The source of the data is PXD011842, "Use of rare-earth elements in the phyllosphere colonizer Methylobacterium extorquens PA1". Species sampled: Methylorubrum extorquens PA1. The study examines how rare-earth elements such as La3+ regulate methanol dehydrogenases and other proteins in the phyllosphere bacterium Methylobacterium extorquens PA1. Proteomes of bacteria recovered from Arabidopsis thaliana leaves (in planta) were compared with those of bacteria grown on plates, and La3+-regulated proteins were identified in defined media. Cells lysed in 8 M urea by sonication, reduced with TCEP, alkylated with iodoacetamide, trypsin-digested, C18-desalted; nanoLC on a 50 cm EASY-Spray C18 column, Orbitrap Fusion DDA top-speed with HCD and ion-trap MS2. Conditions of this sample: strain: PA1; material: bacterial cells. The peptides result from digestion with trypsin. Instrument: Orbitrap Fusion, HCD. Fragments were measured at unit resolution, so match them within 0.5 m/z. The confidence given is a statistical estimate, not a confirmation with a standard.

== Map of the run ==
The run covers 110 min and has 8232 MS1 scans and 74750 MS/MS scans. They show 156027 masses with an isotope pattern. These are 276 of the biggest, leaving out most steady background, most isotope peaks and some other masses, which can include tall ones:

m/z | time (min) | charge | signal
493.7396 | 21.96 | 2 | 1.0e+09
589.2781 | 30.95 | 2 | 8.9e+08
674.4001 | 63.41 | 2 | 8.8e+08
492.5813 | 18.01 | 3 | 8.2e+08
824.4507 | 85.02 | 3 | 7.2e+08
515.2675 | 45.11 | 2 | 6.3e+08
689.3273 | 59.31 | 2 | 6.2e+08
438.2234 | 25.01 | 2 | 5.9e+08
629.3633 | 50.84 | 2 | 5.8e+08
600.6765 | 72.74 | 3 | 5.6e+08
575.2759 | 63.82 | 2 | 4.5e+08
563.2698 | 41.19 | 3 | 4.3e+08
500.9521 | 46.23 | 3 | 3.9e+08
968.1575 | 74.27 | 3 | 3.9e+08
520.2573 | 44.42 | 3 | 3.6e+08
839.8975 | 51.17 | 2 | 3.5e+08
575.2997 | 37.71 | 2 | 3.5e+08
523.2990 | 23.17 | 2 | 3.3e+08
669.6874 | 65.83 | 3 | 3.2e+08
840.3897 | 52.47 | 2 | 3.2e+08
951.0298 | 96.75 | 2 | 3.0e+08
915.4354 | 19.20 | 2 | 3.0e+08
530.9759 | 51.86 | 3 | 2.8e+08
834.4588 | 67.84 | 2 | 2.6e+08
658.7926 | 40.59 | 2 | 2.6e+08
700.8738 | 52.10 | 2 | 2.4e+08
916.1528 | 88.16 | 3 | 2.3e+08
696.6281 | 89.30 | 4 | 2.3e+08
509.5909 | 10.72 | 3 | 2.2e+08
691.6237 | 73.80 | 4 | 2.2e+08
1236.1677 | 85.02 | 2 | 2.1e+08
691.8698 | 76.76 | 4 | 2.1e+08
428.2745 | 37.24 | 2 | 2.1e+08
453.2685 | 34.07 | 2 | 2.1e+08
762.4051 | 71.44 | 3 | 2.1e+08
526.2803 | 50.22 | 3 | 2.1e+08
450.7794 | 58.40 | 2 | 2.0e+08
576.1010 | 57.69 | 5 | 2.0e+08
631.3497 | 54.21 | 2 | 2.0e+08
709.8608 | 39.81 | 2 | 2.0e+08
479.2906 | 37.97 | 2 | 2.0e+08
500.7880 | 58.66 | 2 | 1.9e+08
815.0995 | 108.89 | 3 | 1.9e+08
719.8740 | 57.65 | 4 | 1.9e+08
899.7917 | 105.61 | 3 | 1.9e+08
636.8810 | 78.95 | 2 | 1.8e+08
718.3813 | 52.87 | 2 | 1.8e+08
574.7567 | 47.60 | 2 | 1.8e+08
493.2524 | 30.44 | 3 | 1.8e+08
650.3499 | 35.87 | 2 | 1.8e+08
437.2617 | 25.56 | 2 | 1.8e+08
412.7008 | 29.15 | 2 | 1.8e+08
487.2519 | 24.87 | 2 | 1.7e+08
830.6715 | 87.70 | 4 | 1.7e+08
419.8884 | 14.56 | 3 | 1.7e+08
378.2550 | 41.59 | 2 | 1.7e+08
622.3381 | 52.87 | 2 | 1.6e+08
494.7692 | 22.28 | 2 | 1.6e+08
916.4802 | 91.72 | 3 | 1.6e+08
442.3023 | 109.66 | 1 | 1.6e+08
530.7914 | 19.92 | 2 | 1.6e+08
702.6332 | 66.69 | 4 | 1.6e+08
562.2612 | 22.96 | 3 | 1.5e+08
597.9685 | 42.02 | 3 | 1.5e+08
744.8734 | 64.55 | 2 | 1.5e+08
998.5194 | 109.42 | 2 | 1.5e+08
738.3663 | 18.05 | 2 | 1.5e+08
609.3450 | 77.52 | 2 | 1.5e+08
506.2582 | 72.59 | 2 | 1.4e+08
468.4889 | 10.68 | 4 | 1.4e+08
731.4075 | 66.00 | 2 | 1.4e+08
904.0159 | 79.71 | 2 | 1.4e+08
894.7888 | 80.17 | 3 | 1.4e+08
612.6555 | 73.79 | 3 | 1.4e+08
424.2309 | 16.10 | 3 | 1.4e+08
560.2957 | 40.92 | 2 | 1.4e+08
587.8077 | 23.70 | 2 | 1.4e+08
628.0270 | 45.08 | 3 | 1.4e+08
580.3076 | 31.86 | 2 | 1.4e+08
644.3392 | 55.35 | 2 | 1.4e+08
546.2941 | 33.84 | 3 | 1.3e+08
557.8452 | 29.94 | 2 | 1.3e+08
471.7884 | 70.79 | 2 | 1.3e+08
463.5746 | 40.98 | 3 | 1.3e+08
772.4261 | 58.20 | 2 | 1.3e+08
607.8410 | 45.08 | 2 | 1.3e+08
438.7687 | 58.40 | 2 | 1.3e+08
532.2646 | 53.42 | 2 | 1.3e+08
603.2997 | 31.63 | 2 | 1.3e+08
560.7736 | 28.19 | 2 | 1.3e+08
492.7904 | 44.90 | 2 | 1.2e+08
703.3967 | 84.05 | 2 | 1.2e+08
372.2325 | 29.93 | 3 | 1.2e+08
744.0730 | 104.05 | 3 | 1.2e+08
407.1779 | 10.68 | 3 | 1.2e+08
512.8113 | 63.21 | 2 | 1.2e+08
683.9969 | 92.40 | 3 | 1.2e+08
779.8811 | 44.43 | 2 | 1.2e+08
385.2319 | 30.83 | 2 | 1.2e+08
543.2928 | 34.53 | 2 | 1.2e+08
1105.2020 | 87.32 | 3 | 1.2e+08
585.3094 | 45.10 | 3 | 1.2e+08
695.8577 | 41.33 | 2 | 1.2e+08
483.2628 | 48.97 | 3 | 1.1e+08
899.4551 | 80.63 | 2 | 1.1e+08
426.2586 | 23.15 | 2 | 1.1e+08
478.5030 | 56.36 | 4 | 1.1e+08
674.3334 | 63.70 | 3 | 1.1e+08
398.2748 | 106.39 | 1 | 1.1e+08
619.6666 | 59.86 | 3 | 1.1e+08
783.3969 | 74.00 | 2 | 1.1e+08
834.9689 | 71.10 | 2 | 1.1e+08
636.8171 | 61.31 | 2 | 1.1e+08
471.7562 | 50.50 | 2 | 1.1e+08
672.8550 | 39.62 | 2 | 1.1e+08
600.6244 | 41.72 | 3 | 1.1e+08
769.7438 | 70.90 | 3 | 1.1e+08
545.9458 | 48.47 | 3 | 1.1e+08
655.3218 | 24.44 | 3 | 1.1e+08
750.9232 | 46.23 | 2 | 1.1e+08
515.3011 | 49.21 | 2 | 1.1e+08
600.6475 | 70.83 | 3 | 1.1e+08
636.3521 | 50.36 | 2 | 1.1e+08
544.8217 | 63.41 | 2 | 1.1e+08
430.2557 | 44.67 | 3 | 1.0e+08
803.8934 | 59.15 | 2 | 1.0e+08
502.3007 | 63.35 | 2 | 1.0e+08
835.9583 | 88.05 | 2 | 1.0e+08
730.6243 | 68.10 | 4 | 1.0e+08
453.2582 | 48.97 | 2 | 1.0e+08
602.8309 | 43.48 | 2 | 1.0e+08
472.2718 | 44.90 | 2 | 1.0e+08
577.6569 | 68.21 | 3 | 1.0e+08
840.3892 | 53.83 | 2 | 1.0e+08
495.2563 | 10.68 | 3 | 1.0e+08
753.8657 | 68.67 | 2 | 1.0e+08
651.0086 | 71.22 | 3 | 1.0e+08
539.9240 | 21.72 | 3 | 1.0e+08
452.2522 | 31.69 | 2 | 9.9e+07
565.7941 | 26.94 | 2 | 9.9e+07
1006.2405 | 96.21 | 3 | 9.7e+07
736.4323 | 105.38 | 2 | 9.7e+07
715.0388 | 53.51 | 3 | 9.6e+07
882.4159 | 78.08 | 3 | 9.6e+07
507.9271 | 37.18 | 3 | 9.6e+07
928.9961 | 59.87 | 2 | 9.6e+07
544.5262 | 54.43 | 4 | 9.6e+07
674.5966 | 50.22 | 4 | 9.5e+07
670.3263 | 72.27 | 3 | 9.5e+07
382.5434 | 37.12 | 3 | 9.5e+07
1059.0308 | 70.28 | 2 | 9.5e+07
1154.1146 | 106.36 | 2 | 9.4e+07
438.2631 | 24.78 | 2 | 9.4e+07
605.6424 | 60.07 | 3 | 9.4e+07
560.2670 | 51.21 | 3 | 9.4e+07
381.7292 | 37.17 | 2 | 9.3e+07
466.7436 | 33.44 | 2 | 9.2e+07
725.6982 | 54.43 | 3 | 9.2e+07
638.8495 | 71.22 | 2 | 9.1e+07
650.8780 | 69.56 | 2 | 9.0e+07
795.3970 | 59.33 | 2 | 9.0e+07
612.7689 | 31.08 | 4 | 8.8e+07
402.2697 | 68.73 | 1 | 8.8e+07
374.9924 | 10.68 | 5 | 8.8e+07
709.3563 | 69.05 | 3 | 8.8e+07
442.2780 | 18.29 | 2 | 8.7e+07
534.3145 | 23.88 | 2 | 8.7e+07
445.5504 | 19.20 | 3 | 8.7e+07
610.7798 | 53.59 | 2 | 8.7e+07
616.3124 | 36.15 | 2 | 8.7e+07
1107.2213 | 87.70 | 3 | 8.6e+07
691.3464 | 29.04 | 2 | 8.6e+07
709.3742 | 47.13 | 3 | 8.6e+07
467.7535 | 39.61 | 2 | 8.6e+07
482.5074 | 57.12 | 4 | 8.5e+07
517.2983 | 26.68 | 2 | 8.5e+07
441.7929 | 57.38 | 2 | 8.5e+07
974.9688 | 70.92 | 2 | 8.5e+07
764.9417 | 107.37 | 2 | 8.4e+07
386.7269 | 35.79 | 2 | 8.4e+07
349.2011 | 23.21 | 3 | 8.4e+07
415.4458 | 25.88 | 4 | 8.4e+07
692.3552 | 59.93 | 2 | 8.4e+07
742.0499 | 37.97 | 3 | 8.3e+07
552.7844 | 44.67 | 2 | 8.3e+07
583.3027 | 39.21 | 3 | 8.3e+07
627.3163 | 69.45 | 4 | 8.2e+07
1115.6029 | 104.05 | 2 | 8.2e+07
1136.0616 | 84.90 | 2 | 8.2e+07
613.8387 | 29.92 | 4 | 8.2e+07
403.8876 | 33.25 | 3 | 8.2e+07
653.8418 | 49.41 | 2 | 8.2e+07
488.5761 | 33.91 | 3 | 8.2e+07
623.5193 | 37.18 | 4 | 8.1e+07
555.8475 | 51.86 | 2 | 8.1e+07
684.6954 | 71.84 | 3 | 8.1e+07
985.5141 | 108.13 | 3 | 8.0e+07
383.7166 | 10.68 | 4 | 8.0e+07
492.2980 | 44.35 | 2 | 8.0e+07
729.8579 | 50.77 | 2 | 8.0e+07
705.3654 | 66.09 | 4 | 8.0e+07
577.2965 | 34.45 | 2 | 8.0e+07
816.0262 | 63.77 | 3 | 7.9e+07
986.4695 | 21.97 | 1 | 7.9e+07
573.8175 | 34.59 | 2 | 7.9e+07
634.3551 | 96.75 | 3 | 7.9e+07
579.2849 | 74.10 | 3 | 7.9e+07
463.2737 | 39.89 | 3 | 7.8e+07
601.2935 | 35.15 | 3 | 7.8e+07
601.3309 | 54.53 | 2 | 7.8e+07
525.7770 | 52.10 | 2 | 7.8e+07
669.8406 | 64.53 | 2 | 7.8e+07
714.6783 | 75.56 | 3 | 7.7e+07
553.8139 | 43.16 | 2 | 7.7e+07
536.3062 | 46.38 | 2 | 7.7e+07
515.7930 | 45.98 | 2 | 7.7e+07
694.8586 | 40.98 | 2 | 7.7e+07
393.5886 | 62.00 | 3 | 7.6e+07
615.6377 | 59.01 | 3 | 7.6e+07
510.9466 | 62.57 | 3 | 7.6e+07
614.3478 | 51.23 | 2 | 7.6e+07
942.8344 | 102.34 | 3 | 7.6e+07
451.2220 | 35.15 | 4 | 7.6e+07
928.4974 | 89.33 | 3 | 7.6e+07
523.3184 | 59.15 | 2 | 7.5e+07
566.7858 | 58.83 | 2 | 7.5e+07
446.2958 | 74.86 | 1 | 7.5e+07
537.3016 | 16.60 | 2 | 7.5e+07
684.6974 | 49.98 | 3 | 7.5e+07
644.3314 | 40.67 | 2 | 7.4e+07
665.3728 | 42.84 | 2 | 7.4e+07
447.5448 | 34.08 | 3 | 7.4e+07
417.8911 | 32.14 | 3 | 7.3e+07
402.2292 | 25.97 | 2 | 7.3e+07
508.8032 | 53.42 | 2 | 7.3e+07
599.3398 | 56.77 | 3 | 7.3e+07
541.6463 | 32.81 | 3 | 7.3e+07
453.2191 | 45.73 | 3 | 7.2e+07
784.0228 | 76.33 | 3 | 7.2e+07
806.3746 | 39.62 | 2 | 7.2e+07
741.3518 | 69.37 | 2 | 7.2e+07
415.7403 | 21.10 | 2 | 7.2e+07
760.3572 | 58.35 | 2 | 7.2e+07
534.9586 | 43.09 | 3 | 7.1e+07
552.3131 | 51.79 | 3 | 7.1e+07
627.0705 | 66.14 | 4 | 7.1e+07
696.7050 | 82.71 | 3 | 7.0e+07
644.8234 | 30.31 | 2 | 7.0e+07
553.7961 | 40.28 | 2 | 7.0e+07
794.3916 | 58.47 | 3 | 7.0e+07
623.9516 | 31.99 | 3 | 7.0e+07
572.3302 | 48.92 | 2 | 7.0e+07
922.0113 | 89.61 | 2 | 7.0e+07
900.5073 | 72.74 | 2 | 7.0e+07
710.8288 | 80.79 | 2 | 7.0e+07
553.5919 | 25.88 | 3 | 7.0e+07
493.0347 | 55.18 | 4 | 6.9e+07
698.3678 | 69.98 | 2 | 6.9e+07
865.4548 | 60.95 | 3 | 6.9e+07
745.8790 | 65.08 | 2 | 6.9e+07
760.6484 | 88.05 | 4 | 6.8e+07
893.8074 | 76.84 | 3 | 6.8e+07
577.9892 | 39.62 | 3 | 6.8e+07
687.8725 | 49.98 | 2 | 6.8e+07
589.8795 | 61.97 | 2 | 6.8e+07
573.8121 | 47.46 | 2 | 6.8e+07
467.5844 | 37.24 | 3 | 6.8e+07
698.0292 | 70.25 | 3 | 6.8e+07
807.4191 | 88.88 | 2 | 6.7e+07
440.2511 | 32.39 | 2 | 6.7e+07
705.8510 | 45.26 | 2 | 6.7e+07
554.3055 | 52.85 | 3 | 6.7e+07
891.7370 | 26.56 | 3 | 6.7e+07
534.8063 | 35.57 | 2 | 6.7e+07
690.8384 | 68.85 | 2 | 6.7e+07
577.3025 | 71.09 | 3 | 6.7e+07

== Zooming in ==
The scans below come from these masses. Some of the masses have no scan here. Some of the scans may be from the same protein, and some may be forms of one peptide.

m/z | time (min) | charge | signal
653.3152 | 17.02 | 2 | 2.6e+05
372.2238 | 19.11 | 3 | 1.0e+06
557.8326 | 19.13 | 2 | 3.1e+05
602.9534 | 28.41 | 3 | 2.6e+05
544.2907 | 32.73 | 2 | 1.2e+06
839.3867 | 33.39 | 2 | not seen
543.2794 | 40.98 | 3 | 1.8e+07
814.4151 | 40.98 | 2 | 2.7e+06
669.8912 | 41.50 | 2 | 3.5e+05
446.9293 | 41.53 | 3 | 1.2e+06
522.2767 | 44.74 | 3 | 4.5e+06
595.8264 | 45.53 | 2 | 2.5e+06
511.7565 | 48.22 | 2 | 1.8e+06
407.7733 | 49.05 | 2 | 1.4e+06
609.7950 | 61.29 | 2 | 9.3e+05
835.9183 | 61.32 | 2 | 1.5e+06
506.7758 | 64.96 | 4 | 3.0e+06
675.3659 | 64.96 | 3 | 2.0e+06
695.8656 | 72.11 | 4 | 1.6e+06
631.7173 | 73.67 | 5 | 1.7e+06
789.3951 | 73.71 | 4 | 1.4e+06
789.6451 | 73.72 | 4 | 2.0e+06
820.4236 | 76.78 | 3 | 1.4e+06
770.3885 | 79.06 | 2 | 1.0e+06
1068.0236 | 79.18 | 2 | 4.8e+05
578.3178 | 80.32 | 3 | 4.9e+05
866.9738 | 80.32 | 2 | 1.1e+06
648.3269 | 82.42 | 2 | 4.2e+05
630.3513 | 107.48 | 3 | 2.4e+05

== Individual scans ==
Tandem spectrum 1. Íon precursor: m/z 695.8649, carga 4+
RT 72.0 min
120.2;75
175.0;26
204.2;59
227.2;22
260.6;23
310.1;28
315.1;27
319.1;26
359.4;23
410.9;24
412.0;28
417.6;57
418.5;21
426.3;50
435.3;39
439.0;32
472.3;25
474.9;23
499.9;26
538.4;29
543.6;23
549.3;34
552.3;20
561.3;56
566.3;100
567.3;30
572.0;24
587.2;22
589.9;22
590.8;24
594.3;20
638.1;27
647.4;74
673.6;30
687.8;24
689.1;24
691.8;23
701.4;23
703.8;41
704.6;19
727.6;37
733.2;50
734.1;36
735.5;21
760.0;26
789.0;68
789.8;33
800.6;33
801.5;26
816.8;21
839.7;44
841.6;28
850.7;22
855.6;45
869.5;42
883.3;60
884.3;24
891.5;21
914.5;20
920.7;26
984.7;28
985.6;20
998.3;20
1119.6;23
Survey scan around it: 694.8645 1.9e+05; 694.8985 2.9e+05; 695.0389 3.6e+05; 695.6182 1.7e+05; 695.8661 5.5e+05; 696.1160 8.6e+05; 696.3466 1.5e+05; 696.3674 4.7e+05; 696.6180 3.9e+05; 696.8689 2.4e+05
Shortlist: none found

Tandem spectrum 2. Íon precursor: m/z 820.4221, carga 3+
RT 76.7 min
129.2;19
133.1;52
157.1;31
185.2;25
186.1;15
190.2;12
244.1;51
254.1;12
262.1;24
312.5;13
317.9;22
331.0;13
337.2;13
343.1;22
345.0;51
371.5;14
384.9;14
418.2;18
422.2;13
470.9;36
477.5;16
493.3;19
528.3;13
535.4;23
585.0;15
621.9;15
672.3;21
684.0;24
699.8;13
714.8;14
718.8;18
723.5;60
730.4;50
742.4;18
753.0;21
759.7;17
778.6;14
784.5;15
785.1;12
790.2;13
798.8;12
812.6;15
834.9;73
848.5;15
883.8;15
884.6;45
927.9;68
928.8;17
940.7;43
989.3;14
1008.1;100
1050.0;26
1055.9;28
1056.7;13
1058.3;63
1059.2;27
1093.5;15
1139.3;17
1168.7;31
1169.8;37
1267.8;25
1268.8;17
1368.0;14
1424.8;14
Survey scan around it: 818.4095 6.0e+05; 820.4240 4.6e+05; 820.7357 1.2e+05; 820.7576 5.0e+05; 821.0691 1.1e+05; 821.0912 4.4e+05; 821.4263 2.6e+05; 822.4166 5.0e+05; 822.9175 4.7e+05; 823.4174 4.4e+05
Shortlist:
#1 LAC(cam)TC(cam)SVGDEVVLDGEALVKVPK (prob. 0.99)
Peak assignments: 244.1: y2, 343.1: y3, 883.8: y8, 940.7: y9, 470.9: y9++, 1055.9: y10, 528.3: y10++, 1168.7: y11, 585.0: y11++, 1267.8: y12, 684.0: y13++, 834.9: y16++, 927.9: y18++, 672.3: y19+++, 1058.3: y20++, 185.2: b2, 345.0: b3, 1093.5: b10, 129.2: y1-H2O, 157.1: a2, 418.2: a4, 1056.7: y10 M+1, 1268.8: y12 M+1

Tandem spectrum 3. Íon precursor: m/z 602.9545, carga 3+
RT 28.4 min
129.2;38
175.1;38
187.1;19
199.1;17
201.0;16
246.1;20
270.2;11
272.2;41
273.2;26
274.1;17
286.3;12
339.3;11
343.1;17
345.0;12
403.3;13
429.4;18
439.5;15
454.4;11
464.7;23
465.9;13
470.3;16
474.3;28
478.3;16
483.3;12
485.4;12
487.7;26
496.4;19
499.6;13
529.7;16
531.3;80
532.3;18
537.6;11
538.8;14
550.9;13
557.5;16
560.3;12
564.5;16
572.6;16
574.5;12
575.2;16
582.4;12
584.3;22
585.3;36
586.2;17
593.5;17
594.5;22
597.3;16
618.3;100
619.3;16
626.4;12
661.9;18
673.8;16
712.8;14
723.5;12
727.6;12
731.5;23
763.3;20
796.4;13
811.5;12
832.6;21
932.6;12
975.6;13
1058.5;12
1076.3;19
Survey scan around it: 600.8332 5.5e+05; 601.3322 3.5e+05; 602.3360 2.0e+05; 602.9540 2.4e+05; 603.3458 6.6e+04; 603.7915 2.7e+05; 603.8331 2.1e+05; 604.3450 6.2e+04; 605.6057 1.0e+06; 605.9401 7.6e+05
Shortlist:
#1 KNAN(deam)GASDSETLSGAVER (prob. 0.75)
#2 KN(deam)ANGASDSETLSGAVER (prob. 0.15)
Positional isomers that this scan does not fully resolve.
Peak assignments for the first candidate: 175.1: y1, 403.3: y3, 474.3: y4, 531.3: y5, 618.3: y6, 731.5: y7, 832.6: y8, 582.4: y11++, 538.8: b11++, 1058.5: b11-H2O, 286.3: a3, 597.3: p-H2O+++, 532.3: y5 M+1, 619.3: y6 M+1

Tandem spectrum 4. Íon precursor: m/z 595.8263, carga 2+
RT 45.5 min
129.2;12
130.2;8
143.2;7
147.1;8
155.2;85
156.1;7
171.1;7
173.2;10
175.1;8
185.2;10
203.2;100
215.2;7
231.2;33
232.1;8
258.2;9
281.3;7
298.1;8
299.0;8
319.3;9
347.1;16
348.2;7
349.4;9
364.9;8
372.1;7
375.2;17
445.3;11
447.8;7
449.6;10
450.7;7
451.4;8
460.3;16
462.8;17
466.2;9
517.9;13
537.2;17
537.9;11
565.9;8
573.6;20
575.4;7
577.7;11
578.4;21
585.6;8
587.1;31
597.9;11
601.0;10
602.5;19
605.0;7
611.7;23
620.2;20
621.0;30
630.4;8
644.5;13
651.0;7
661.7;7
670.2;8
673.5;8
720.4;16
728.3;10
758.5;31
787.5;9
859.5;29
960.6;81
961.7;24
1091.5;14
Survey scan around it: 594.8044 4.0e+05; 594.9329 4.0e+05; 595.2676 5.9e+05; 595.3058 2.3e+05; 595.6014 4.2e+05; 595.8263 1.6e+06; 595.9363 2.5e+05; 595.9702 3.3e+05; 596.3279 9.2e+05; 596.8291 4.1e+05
Shortlist:
#1 VMTTNALLAEK (prob. 0.99)
Peak assignments: 147.1: y1, 347.1: y3, 460.3: y4, 644.5: y6, 758.5: y7, 859.5: y8, 960.6: y9, 1091.5: y10, 231.2: b2, 129.2: y1-H2O, 258.2: y2-H2O, 203.2: a2, 587.1: p-H2O++, 961.7: y9 M+1

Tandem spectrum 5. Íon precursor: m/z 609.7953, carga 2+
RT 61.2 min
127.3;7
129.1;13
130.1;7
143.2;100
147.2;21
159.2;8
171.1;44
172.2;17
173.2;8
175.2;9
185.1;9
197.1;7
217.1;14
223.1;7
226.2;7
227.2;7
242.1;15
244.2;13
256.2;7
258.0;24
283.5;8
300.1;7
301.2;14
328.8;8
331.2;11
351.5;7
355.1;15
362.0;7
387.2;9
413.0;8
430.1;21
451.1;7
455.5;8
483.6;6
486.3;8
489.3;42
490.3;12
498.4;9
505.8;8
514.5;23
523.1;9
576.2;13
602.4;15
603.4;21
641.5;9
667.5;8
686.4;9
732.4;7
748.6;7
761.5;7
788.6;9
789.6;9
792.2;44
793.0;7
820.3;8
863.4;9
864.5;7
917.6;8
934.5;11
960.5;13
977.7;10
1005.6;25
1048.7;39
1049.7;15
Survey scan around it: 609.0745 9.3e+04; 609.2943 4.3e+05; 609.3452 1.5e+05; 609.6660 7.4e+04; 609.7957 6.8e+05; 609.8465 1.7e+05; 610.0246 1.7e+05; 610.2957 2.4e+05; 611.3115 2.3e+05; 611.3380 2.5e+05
Shortlist:
#1 K(carb)EEADPLAM(ox)R (prob. 0.70)
#2 (carb)-KEEADPLAM(ox)R (prob. 0.15)
Positional isomers that this scan does not fully resolve.
Peak assignments for the first candidate: 175.2: y1, 603.4: y5, 789.6: y7, 301.2: b2, 430.1: b3, 489.3: y4-NH3, 490.3: y4-NH3 M+1

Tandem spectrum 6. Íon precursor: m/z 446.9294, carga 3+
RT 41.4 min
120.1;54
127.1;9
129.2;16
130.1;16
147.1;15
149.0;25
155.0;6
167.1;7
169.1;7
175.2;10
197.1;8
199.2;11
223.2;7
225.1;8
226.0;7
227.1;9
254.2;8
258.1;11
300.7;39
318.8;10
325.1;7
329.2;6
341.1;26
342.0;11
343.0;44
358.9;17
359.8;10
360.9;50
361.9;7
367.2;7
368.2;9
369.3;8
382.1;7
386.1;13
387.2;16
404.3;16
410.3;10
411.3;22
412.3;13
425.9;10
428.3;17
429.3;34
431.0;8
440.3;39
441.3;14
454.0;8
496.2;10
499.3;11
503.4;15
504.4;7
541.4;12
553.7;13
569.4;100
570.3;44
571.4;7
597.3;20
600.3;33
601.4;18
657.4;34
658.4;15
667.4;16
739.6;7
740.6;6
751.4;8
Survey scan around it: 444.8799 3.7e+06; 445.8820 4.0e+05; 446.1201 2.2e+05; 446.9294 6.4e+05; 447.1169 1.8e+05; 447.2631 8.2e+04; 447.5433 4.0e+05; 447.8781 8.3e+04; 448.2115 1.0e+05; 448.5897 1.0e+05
Shortlist:
#1 RLAVELGPVQEK (prob. 0.99)
Peak assignments: 147.1: y1, 404.3: y3, 503.4: y4, 600.3: y5, 300.7: y5++, 657.4: y6, 329.2: y6++, 440.3: b4, 569.4: b5, 597.3: b11++, 387.2: y3-NH3, 541.4: a5, 441.3: b4 M+1, 504.4: y4 M+1, 570.3: b5 M+1, 658.4: y6 M+1

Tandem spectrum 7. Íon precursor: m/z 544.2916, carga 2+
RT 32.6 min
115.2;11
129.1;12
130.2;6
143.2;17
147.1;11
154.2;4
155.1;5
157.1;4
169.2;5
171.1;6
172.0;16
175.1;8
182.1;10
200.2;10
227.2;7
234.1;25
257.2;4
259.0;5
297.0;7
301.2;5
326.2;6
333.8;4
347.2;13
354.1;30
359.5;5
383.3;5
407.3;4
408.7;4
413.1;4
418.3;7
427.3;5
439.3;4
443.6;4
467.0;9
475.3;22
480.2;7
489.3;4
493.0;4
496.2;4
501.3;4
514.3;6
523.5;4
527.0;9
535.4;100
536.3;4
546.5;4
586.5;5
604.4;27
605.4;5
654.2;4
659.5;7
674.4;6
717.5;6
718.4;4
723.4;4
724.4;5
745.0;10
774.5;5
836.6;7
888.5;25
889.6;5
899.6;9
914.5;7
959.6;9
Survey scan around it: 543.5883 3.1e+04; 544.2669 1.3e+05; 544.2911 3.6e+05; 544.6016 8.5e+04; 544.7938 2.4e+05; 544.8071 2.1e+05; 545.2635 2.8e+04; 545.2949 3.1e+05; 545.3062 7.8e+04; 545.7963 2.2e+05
Shortlist:
#1 QAGGGLEGALSK (prob. 0.99)
Peak assignments: 147.1: y1, 234.1: y2, 347.2: y3, 418.3: y4, 475.3: y5, 604.4: y6, 717.5: y7, 774.5: y8, 888.5: y10, 959.6: y11, 480.2: y11++, 200.2: b2, 257.2: b3, 129.1: y1-H2O, 182.1: b2-H2O, 354.1: b5-NH3, 723.4: b9-H2O, 724.4: b9-NH3, 172.0: a2, 535.4: p-H2O++, 605.4: y6 M+1, 889.6: y10 M+1

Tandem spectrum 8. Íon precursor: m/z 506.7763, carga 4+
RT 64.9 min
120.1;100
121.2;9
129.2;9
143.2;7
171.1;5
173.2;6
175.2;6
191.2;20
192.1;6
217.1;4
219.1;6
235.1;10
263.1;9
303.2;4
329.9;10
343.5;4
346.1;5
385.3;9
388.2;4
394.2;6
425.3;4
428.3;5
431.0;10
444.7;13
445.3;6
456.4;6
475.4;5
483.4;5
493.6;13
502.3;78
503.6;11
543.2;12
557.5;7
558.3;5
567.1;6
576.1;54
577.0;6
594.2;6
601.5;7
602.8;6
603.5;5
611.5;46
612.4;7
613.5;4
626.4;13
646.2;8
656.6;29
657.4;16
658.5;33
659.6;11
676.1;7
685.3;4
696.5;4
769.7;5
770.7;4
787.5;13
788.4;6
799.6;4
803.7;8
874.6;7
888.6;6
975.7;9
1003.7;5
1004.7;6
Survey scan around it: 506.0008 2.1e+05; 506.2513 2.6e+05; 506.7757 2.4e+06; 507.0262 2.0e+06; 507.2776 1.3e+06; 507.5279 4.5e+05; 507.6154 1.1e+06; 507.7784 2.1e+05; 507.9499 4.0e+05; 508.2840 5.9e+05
Shortlist:
#1 SLKVDLFAFDTEGVAQKR (prob. 0.99)
Peak assignments: 175.2: y1, 303.2: y2, 431.0: y3, 601.5: y5, 658.5: y6, 787.5: y7, 888.6: y8, 444.7: y8++, 576.1: y10++, 611.5: y11++, 428.3: b4, 543.2: b5, 656.6: b6, 803.7: b7, 874.6: b8, 493.6: y9-H2O++, 173.2: a2, 502.3: y4 or y9++, 120.1: imm. F, 657.4: b6 M+1, 659.6: y6 M+1, 788.4: y7 M+1

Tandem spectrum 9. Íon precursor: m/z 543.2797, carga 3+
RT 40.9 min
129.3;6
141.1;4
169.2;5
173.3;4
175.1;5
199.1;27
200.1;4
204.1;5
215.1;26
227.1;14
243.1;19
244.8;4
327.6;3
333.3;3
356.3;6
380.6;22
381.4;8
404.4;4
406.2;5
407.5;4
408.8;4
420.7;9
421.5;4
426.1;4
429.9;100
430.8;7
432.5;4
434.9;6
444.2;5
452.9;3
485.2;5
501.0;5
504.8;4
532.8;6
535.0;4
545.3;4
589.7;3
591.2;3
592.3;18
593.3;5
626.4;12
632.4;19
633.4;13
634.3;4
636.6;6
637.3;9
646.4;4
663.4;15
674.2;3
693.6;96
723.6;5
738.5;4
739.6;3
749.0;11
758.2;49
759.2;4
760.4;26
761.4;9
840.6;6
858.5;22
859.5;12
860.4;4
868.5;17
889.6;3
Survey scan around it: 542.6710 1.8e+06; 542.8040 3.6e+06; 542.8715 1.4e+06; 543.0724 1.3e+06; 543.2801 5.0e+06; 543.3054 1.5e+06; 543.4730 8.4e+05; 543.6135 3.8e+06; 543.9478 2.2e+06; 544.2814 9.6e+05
Shortlist:
#1 IELNRLEPAGEAC(cam)R (prob. 0.99)
Peak assignments: 406.2: y3, 592.3: y5, 663.4: y6, 760.4: y7, 380.6: y7++, 889.6: y8, 693.6: y12++, 758.2: y13++, 243.1: b2, 356.3: b3, 626.4: b5, 868.5: b7, 434.9: b7++, 749.0: y13-H2O++, 215.1: a2, 593.3: y5 M+1, 761.4: y7 M+1

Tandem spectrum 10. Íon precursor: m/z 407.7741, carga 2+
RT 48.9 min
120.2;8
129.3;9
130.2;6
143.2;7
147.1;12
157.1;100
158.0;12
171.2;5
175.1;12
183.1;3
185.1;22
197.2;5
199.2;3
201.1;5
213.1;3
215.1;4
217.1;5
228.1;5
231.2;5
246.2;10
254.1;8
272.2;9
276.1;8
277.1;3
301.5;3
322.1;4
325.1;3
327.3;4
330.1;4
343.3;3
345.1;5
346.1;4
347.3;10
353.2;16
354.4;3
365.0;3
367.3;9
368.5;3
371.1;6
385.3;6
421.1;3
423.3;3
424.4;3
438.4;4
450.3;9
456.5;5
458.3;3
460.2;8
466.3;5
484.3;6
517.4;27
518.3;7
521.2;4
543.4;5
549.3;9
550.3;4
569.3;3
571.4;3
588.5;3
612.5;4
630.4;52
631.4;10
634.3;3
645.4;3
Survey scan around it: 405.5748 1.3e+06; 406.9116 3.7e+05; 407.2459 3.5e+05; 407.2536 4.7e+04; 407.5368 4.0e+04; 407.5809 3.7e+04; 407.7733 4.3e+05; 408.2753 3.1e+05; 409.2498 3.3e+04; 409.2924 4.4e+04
Shortlist:
#1 AIIGLTVK (prob. 0.99)
Peak assignments: 147.1: y1, 246.2: y2, 347.3: y3, 460.2: y4, 517.4: y5, 630.4: y6, 185.1: b2, 569.3: b6, 228.1: y2-H2O, 450.3: b5-H2O, 157.1: a2, 518.3: y5 M+1, 631.4: y6 M+1

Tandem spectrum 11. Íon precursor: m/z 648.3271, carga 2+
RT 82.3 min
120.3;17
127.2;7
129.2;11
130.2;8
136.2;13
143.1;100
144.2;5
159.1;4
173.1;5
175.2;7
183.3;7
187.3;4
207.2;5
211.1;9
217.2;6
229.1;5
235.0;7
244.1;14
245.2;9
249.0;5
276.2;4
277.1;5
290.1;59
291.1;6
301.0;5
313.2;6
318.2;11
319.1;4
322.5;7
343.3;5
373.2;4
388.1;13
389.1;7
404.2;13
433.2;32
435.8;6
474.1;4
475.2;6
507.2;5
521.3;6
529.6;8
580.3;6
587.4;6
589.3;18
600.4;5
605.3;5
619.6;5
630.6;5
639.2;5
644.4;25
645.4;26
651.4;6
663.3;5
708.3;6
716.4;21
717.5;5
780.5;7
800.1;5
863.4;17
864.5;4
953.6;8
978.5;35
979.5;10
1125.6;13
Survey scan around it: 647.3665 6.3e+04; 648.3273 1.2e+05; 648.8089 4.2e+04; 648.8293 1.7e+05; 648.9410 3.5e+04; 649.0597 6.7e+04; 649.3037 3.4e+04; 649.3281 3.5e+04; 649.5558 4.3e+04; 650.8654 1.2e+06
Shortlist:
#1 (cam)-LFDFAGLAC(cam)PK (prob. 0.85)
Peak assignments: 244.1: y2, 404.2: y3, 475.2: y4, 645.4: y6, 716.4: y7, 863.4: y8, 978.5: y9, 1125.6: y10, 318.2: b2, 433.2: b3, 580.3: b4, 651.4: b5, 708.3: b6, 129.2: y1-H2O, 143.1: a1, 290.1: a2, 120.3: imm. F, 717.5: y7 M+1, 979.5: y9 M+1

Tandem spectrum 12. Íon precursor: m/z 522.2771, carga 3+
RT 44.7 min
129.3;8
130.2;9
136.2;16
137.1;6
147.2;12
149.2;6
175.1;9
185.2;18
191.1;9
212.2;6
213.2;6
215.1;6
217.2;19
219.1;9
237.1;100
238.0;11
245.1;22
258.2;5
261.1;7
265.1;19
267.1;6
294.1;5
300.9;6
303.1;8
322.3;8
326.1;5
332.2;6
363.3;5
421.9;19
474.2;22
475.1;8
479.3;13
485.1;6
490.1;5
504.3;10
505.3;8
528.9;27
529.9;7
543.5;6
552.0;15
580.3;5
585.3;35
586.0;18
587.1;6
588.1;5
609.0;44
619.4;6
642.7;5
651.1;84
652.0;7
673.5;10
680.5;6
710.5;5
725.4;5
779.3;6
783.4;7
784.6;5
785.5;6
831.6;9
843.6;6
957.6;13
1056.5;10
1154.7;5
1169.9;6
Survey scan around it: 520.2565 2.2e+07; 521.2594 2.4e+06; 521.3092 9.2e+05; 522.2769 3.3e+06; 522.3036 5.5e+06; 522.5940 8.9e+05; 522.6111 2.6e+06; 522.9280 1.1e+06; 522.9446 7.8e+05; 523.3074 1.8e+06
Shortlist:
#1 TYMLVDNSRGPALK (prob. 0.99)
Peak assignments: 147.2: y1, 421.9: y8++, 957.6: y9, 479.3: y9++, 1056.5: y10, 528.9: y10++, 1169.9: y11, 585.3: y11++, 651.1: y12++, 265.1: b2, 130.2: y1-NH3, 609.0: b11-H2O++, 237.1: a2, 136.2: imm. Y

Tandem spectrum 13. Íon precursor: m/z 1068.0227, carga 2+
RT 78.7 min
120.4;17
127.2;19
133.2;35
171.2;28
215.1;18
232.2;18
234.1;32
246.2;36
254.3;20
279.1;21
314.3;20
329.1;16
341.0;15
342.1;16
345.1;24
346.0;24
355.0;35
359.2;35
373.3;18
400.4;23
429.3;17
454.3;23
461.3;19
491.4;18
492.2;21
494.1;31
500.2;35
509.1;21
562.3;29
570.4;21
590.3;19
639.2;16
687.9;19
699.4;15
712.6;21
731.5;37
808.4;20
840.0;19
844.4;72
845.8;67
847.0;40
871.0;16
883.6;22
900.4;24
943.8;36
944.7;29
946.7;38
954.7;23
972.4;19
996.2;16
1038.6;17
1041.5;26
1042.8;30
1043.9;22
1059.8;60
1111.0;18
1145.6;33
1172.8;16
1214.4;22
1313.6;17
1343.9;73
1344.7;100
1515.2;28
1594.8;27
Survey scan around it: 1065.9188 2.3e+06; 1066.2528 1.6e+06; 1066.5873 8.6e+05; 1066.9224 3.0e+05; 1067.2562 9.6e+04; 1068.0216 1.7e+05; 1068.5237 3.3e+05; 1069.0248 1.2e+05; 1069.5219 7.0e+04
Compared with scan 2, the neutral mass is about 324.21 Da lighter. The peaks in common include that scan's b3. Shifted by that mass: scan 2's y10 to 731.5 (y7 here), y11 to 844.4 (y8 here), y12 to 943.8 (y9 here).
Shortlist:
#1 LAC(cam)TC(cam)SVGDEVVLDGEALVK (prob. 0.90)
Peak assignments: 246.2: y2, 359.2: y3, 731.5: y7, 844.4: y8, 943.8: y9, 1042.8: y10, 1343.9: y13, 845.8: y16++, 345.1: b3, 1043.9: y10 M+1

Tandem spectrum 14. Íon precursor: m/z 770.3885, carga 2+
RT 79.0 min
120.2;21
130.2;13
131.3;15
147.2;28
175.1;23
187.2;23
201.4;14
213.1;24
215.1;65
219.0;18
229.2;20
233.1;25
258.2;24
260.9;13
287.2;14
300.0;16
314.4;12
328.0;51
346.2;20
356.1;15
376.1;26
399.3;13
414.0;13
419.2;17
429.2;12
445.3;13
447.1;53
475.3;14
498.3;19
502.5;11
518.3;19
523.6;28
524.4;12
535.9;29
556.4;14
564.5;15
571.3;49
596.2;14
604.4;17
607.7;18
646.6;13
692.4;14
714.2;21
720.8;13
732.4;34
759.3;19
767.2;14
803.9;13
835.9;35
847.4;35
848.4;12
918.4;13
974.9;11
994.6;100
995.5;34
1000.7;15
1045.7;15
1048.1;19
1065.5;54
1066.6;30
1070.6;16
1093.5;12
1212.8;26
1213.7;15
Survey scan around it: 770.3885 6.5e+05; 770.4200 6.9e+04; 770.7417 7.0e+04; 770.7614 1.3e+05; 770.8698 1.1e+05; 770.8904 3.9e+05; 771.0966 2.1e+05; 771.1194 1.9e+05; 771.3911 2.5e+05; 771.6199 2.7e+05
Shortlist:
#1 VDLFAFDTEGVAQK (prob. 0.99)
Peak assignments: 147.2: y1, 346.2: y3, 445.3: y4, 502.5: y5, 732.4: y7, 847.4: y8, 994.6: y9, 1065.5: y10, 1212.8: y11, 215.1: b2, 328.0: b3, 475.3: b4, 258.2: y2-NH3, 187.2: a2, 300.0: a3, 518.3: a5, 120.2: imm. F, 848.4: y8 M+1, 995.5: y9 M+1, 1066.6: y10 M+1, 1213.7: y11 M+1

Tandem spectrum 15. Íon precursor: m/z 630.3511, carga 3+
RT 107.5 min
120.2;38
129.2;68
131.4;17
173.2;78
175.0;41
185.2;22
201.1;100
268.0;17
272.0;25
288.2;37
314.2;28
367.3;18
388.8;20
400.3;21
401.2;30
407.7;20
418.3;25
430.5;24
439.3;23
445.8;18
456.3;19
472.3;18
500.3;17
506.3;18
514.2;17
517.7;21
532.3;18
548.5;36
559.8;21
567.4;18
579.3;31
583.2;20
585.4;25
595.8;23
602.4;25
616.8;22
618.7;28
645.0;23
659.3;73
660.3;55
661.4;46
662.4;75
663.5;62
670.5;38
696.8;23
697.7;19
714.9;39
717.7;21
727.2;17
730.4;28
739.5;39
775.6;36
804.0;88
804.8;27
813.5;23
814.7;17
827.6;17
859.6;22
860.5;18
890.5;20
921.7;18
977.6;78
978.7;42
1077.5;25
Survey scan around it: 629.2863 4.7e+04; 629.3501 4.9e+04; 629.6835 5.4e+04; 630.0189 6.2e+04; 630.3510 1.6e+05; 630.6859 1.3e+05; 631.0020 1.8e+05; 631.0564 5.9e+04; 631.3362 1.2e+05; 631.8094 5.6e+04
Shortlist:
#1 TVLAAEEVVSDINFLLR (prob. 0.99)
Peak assignments: 175.0: y1, 288.2: y2, 401.2: y3, 548.5: y4, 662.4: y5, 775.6: y6, 890.5: y7, 445.8: y7++, 977.6: y8, 717.7: y12++, 201.1: b2, 314.2: b3, 456.3: b5, 585.4: b6, 813.5: b8, 500.3: b10++, 367.3: b4-H2O, 567.4: b6-H2O, 173.2: a2, 120.2: imm. F, 978.7: y8 M+1

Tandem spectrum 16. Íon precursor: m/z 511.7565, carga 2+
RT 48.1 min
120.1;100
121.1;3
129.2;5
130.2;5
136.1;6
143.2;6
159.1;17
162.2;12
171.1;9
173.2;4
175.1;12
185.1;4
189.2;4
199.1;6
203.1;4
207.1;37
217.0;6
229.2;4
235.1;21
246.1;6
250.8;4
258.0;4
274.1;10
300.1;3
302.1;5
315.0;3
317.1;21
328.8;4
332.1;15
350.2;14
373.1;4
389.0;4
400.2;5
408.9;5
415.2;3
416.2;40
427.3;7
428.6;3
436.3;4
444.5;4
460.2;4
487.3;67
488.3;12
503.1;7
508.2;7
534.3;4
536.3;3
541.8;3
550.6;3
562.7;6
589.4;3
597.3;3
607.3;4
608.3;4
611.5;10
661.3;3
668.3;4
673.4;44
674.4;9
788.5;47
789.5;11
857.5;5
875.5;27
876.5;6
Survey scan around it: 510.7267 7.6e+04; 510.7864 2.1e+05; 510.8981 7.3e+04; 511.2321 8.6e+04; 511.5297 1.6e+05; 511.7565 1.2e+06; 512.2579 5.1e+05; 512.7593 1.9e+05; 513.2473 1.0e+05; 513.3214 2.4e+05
Shortlist:
#1 FSDWAVAAR (prob. 0.99)
Peak assignments: 175.1: y1, 246.1: y2, 317.1: y3, 416.2: y4, 487.3: y5, 673.4: y6, 788.5: y7, 875.5: y8, 235.1: b2, 350.2: b3, 536.3: b4, 607.3: b5, 229.2: y2-NH3, 300.1: y3-NH3, 857.5: y8-H2O, 217.0: b2-H2O, 332.1: b3-H2O, 207.1: a2, 508.2: a4, 159.1: imm. W, 488.3: y5 M+1, 674.4: y6 M+1, 789.5: y7 M+1, 876.5: y8 M+1

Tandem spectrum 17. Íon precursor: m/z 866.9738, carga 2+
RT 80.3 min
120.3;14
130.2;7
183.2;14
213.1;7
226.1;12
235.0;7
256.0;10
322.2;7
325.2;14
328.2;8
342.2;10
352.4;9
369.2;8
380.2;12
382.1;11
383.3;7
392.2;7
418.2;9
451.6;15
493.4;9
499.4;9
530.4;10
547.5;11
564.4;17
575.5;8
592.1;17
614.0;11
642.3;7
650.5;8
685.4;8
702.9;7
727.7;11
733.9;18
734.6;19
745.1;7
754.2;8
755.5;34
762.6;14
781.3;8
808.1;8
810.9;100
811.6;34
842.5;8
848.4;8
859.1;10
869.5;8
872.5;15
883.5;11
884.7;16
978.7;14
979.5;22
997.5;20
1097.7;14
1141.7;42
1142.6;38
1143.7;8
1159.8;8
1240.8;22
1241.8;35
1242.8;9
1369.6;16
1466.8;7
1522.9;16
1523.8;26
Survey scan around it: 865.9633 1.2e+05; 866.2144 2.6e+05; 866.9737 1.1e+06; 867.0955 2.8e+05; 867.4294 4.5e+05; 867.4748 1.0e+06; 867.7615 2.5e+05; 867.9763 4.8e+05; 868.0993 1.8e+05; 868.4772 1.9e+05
Shortlist:
#1 LPGPGAVYISQTLNFR (prob. 0.90)
Peak assignments: 322.2: y2, 650.5: y5, 978.7: y8, 1141.7: y9, 1240.8: y10, 1522.9: y14, 493.4: b6, 755.5: b8, 848.4: y7-NH3, 575.5: b7-NH3, 183.2: a2, 564.4: a7, 120.3: imm. F

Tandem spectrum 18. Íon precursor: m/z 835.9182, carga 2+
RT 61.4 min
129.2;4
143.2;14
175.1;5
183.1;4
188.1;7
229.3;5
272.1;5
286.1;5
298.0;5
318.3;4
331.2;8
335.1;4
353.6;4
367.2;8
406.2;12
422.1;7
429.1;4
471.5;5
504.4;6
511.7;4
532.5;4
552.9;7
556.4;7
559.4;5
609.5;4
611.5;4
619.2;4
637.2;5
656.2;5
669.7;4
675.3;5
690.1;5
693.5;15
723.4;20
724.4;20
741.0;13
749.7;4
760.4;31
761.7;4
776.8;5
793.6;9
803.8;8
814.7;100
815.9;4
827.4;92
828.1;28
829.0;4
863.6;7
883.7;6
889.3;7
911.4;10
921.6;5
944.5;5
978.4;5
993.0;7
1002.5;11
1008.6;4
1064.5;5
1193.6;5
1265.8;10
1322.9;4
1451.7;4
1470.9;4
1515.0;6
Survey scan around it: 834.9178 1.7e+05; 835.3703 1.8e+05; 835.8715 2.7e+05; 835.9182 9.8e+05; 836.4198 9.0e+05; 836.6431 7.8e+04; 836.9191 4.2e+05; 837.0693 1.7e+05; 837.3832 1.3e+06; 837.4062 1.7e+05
Relative to scan 9, this peptide measures about 43.00 Da heavier. Shared peaks include scan 9's y3, y7, y8 and y12++. Shifted by that mass: scan 9's b2 to 286.1, b7 to 911.4.
Shortlist:
#1 (carb)-IELNRLEPAGEAC(cam)R (prob. 0.75)
Peak assignments: 175.1: y1, 335.1: y2, 406.2: y3, 760.4: y7, 889.3: y8, 1002.5: y9, 693.5: y12++, 286.1: b2, 911.4: b7, 1008.6: b8, 1265.8: b11, 129.2: a1

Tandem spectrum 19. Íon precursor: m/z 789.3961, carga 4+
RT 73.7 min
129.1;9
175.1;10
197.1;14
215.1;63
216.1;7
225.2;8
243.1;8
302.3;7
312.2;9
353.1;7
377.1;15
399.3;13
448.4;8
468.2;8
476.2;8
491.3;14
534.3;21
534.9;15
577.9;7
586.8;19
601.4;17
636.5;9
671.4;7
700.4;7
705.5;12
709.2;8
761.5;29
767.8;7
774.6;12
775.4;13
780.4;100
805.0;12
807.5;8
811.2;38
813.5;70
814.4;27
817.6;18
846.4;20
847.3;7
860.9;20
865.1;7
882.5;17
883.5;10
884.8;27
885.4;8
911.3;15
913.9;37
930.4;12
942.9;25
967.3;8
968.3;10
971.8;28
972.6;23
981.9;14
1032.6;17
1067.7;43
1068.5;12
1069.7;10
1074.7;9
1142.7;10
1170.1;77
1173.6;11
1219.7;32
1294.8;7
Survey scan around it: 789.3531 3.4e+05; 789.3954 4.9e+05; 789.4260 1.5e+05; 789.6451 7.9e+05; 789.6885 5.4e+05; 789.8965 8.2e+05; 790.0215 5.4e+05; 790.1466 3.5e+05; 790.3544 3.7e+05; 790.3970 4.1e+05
Shortlist:
#1 EISSSDVVGFAEITGDRNPIHLSEHFAAR (prob. 0.99)
Peak assignments: 175.1: y1, 1067.7: y9, 860.9: y15++, 911.3: y16++, 761.5: y20+++, 813.5: y22+++, 884.8: y24+++, 913.9: y25+++, 942.9: y26+++, 971.8: y27+++, 243.1: b2, 882.5: b17++, 225.2: b2-H2O, 312.2: b3-H2O, 399.3: b4-H2O, 700.4: b7-H2O, 1074.7: b11-H2O, 215.1: a2, 302.3: a3, 601.4: y5 or b6-H2O, 780.4: y21+++ or b22+++, 817.6: y7 or b8, 930.4: y8 or b18-H2O++, 1170.1: y21++ or b22++, 1068.5: y9 M+1

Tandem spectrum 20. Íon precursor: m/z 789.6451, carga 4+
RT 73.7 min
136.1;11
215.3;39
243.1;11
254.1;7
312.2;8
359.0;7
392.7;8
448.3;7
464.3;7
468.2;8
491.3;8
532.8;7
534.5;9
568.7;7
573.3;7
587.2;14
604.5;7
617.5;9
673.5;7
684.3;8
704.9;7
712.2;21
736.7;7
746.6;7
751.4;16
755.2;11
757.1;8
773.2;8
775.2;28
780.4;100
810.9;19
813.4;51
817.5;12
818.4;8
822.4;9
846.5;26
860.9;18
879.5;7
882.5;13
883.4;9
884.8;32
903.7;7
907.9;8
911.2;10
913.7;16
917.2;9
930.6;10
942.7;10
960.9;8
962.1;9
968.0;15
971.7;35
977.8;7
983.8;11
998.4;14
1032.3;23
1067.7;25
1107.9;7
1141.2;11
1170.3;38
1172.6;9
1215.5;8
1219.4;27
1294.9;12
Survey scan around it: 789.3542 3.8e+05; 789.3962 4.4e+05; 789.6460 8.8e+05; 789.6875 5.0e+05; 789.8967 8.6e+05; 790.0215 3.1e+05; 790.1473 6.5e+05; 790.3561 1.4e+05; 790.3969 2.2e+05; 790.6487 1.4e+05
Against scan 19, this peptide measures about 1.00 Da heavier. Shared peaks include that scan's b2, b17++, y9, y15++, y22+++, y24+++ and y27+++.
Shortlist:
#1 EISSSDVVGFAEITGDRN(deam)PIHLSEHFAAR (prob. 0.55)
#2 EISSSDVVGFAEITGDRNPIHLSEHFAAR via the M+1 peak (prob. 0.25)
Deamidation and a 13C precursor both add about 1 Da.
Peak assignments for the first candidate: 464.3: y4, 930.6: y8, 1067.7: y9, 534.5: y9++, 860.9: y15++, 968.0: y17++, 813.4: y22+++, 884.8: y24+++, 971.7: y27+++, 243.1: b2, 882.5: b17++, 312.2: b3-H2O, 215.3: a2, 780.4: y21+++ or b22+++, 817.5: y7 or b8, 1170.3: y21++ or b22++

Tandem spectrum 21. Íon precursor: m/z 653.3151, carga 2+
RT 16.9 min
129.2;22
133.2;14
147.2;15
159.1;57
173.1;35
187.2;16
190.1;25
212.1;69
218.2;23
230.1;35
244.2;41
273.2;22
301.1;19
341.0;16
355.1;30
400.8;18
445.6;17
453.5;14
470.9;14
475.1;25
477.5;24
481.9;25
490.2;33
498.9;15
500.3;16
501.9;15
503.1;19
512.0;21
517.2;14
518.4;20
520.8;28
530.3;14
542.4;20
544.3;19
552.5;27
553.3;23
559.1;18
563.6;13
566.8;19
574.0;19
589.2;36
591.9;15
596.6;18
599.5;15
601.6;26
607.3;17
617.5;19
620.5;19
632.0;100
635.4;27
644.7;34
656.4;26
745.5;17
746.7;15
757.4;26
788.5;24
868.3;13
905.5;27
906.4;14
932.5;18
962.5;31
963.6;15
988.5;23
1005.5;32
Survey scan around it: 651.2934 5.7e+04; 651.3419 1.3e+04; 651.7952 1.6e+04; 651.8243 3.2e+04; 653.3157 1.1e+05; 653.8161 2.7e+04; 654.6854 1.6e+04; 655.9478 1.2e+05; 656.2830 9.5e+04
Shortlist:
#1 ASAAGC(cam)GNKDLAK(carb) (prob. 0.65)
#2 ASAAGC(cam)GNK(carb)DLAK (prob. 0.20)
Positional isomers that this scan does not fully resolve.
Peak assignments for the first candidate: 190.1: y1, 617.5: y5, 788.5: y7, 1005.5: y9, 159.1: b2, 230.1: b3, 301.1: b4, 932.5: b10, 173.1: y1-NH3, 244.2: y2-NH3, 988.5: y9-NH3, 212.1: b3-H2O, 273.2: a4, 644.7: p-H2O++

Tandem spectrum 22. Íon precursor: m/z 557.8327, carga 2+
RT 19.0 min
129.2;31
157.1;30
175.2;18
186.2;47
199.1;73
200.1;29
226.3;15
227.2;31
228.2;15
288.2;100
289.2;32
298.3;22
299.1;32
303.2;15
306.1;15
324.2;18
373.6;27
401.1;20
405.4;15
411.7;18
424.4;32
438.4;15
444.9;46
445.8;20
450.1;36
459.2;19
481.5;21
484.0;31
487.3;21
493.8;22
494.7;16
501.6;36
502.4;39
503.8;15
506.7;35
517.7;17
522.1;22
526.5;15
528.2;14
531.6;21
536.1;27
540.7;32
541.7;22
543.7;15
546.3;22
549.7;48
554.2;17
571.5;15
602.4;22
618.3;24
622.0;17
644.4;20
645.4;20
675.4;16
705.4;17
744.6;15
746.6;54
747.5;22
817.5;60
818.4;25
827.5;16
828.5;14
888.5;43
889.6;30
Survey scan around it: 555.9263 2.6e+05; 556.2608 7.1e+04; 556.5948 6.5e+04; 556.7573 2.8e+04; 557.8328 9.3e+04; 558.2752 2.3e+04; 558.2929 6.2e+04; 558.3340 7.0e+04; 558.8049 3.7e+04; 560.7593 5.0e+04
Shortlist:
#1 IIAATNKDLR (prob. 0.99)
Peak assignments: 175.2: y1, 288.2: y2, 645.4: y5, 746.6: y6, 817.5: y7, 888.5: y8, 444.9: y8++, 501.6: y9++, 227.2: b2, 298.3: b3, 827.5: b8, 157.1: y1-H2O, 199.1: a2, 747.5: y6 M+1, 818.4: y7 M+1, 889.6: y8 M+1

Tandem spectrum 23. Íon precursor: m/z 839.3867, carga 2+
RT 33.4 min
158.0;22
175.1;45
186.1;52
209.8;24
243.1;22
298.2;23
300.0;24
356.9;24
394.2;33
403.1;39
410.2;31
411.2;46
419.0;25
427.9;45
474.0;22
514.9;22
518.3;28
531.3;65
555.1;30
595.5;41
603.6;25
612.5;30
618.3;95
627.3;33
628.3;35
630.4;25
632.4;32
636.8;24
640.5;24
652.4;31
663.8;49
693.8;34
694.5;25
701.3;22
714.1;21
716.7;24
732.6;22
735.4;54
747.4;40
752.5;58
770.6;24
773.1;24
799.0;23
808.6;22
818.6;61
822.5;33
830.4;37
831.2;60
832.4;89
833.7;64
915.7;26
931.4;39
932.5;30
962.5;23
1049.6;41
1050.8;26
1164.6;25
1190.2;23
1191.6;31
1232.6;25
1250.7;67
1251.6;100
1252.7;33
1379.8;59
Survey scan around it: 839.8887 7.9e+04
Shortlist:
#1 NANGASDSETLSGAVER (prob. 0.99)
Peak assignments: 175.1: y1, 403.1: y3, 531.3: y5, 618.3: y6, 832.4: y8, 1250.7: y12, 186.1: b2, 300.0: b3, 630.4: b7, 1232.6: y12-H2O, 411.2: b5-NH3, 158.0: a2 or y1-NH3, 830.4: p-H2O++

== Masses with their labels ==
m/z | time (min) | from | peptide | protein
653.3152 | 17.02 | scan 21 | ASAAGC(cam)GNKDLAK(carb) (site uncertain) | AprI/Inh family metalloprotease inhibitor (A0AAX3WCT0)
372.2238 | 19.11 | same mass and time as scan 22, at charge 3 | IIAATNKDLR | glnG
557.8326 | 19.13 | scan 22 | IIAATNKDLR | glnG
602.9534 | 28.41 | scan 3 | KNAN(deam)GASDSETLSGAVER (site uncertain) | glnG
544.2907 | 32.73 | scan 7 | QAGGGLEGALSK | AprI/Inh family metalloprotease inhibitor (A0AAX3WCT0)
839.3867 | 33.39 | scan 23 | NANGASDSETLSGAVER | glnG
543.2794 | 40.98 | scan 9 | IELNRLEPAGEAC(cam)R | Tat pathway signal protein (A0A2N9AUH6)
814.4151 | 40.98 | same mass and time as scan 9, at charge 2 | IELNRLEPAGEAC(cam)R | Tat pathway signal protein (A0A2N9AUH6)
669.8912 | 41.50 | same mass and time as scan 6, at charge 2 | RLAVELGPVQEK | Tat pathway signal protein (A0A2N9AUH6)
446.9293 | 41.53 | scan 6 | RLAVELGPVQEK | Tat pathway signal protein (A0A2N9AUH6)
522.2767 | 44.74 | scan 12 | TYMLVDNSRGPALK | Tat pathway signal protein (A0A2N9AUH6)
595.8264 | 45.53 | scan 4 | VMTTNALLAEK | Uncharacterized protein (A0AAX3WJQ9)
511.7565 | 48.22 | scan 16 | FSDWAVAAR | Uncharacterized protein (A0AAX3WJQ9)
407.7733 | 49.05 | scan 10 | AIIGLTVK | thiE
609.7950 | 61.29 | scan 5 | K(carb)EEADPLAM(ox)R (site uncertain) | croR
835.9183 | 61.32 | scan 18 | (carb)-IELNRLEPAGEAC(cam)R (uncertain) | Tat pathway signal protein (A0A2N9AUH6), if the peptide is right
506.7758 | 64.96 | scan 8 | SLKVDLFAFDTEGVAQKR | Tat pathway signal protein (A0A2N9AUH6)
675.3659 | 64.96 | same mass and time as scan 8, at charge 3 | SLKVDLFAFDTEGVAQKR | Tat pathway signal protein (A0A2N9AUH6)
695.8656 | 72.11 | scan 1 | not assigned | -
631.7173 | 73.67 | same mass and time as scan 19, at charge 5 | EISSSDVVGFAEITGDRNPIHLSEHFAAR | croR
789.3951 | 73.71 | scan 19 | EISSSDVVGFAEITGDRNPIHLSEHFAAR | croR
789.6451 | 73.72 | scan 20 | EISSSDVVGFAEITGDRN(deam)PIHLSEHFAAR (uncertain) | croR
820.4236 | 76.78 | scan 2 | LAC(cam)TC(cam)SVGDEVVLDGEALVKVPK | croR
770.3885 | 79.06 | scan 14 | VDLFAFDTEGVAQK | Tat pathway signal protein (A0A2N9AUH6)
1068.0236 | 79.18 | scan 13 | LAC(cam)TC(cam)SVGDEVVLDGEALVK | croR
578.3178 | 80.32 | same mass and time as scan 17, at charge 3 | LPGPGAVYISQTLNFR | croR
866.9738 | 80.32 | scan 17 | LPGPGAVYISQTLNFR | croR
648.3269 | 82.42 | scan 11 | (cam)-LFDFAGLAC(cam)PK | Tat pathway signal protein (A0A2N9AUH6)
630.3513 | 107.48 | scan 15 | TVLAAEEVVSDINFLLR | DUF3016 domain-containing protein (A0A2N9AJI3)

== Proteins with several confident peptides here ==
- Scans 2, 5, 13, 17, 19 and 20: 5 peptides of 3-hydroxybutyryl-CoA dehydratase (croR, A0A1S1NVD2, Methylorubrum extorquens). These scans cover residues 24-52, 77-92 and 119-151 of its 157 residues.
- Scans 3, 22 and 23: 3 peptides of DNA-binding transcriptional regulator NtrC (glnG, A0A1S1P8H2, Methylorubrum extorquens). These scans cover residues 275-284 and 401-418 of its 490 residues.
- Scans 4 and 16: 2 peptides of Uncharacterized protein (KEC54_09020, A0AAX3WJQ9, Methylorubrum extorquens). These scans cover residues 138-146 and 181-191 of its 271 residues.
- Scans 6, 8, 9, 11, 12 and 14: 6 peptides of Tat pathway signal protein (TK0001_4377, A0A2N9AUH6, Methylorubrum extorquens). These scans cover residues 50-106 and 112-122 of its 160 residues. Scan 18 may belong here too.
- Scans 7 and 21: 2 peptides of AprI/Inh family metalloprotease inhibitor (KEC54_20330, A0AAX3WCT0, Methylorubrum extorquens). These scans cover residues 129-141 and 167-178 of its 187 residues.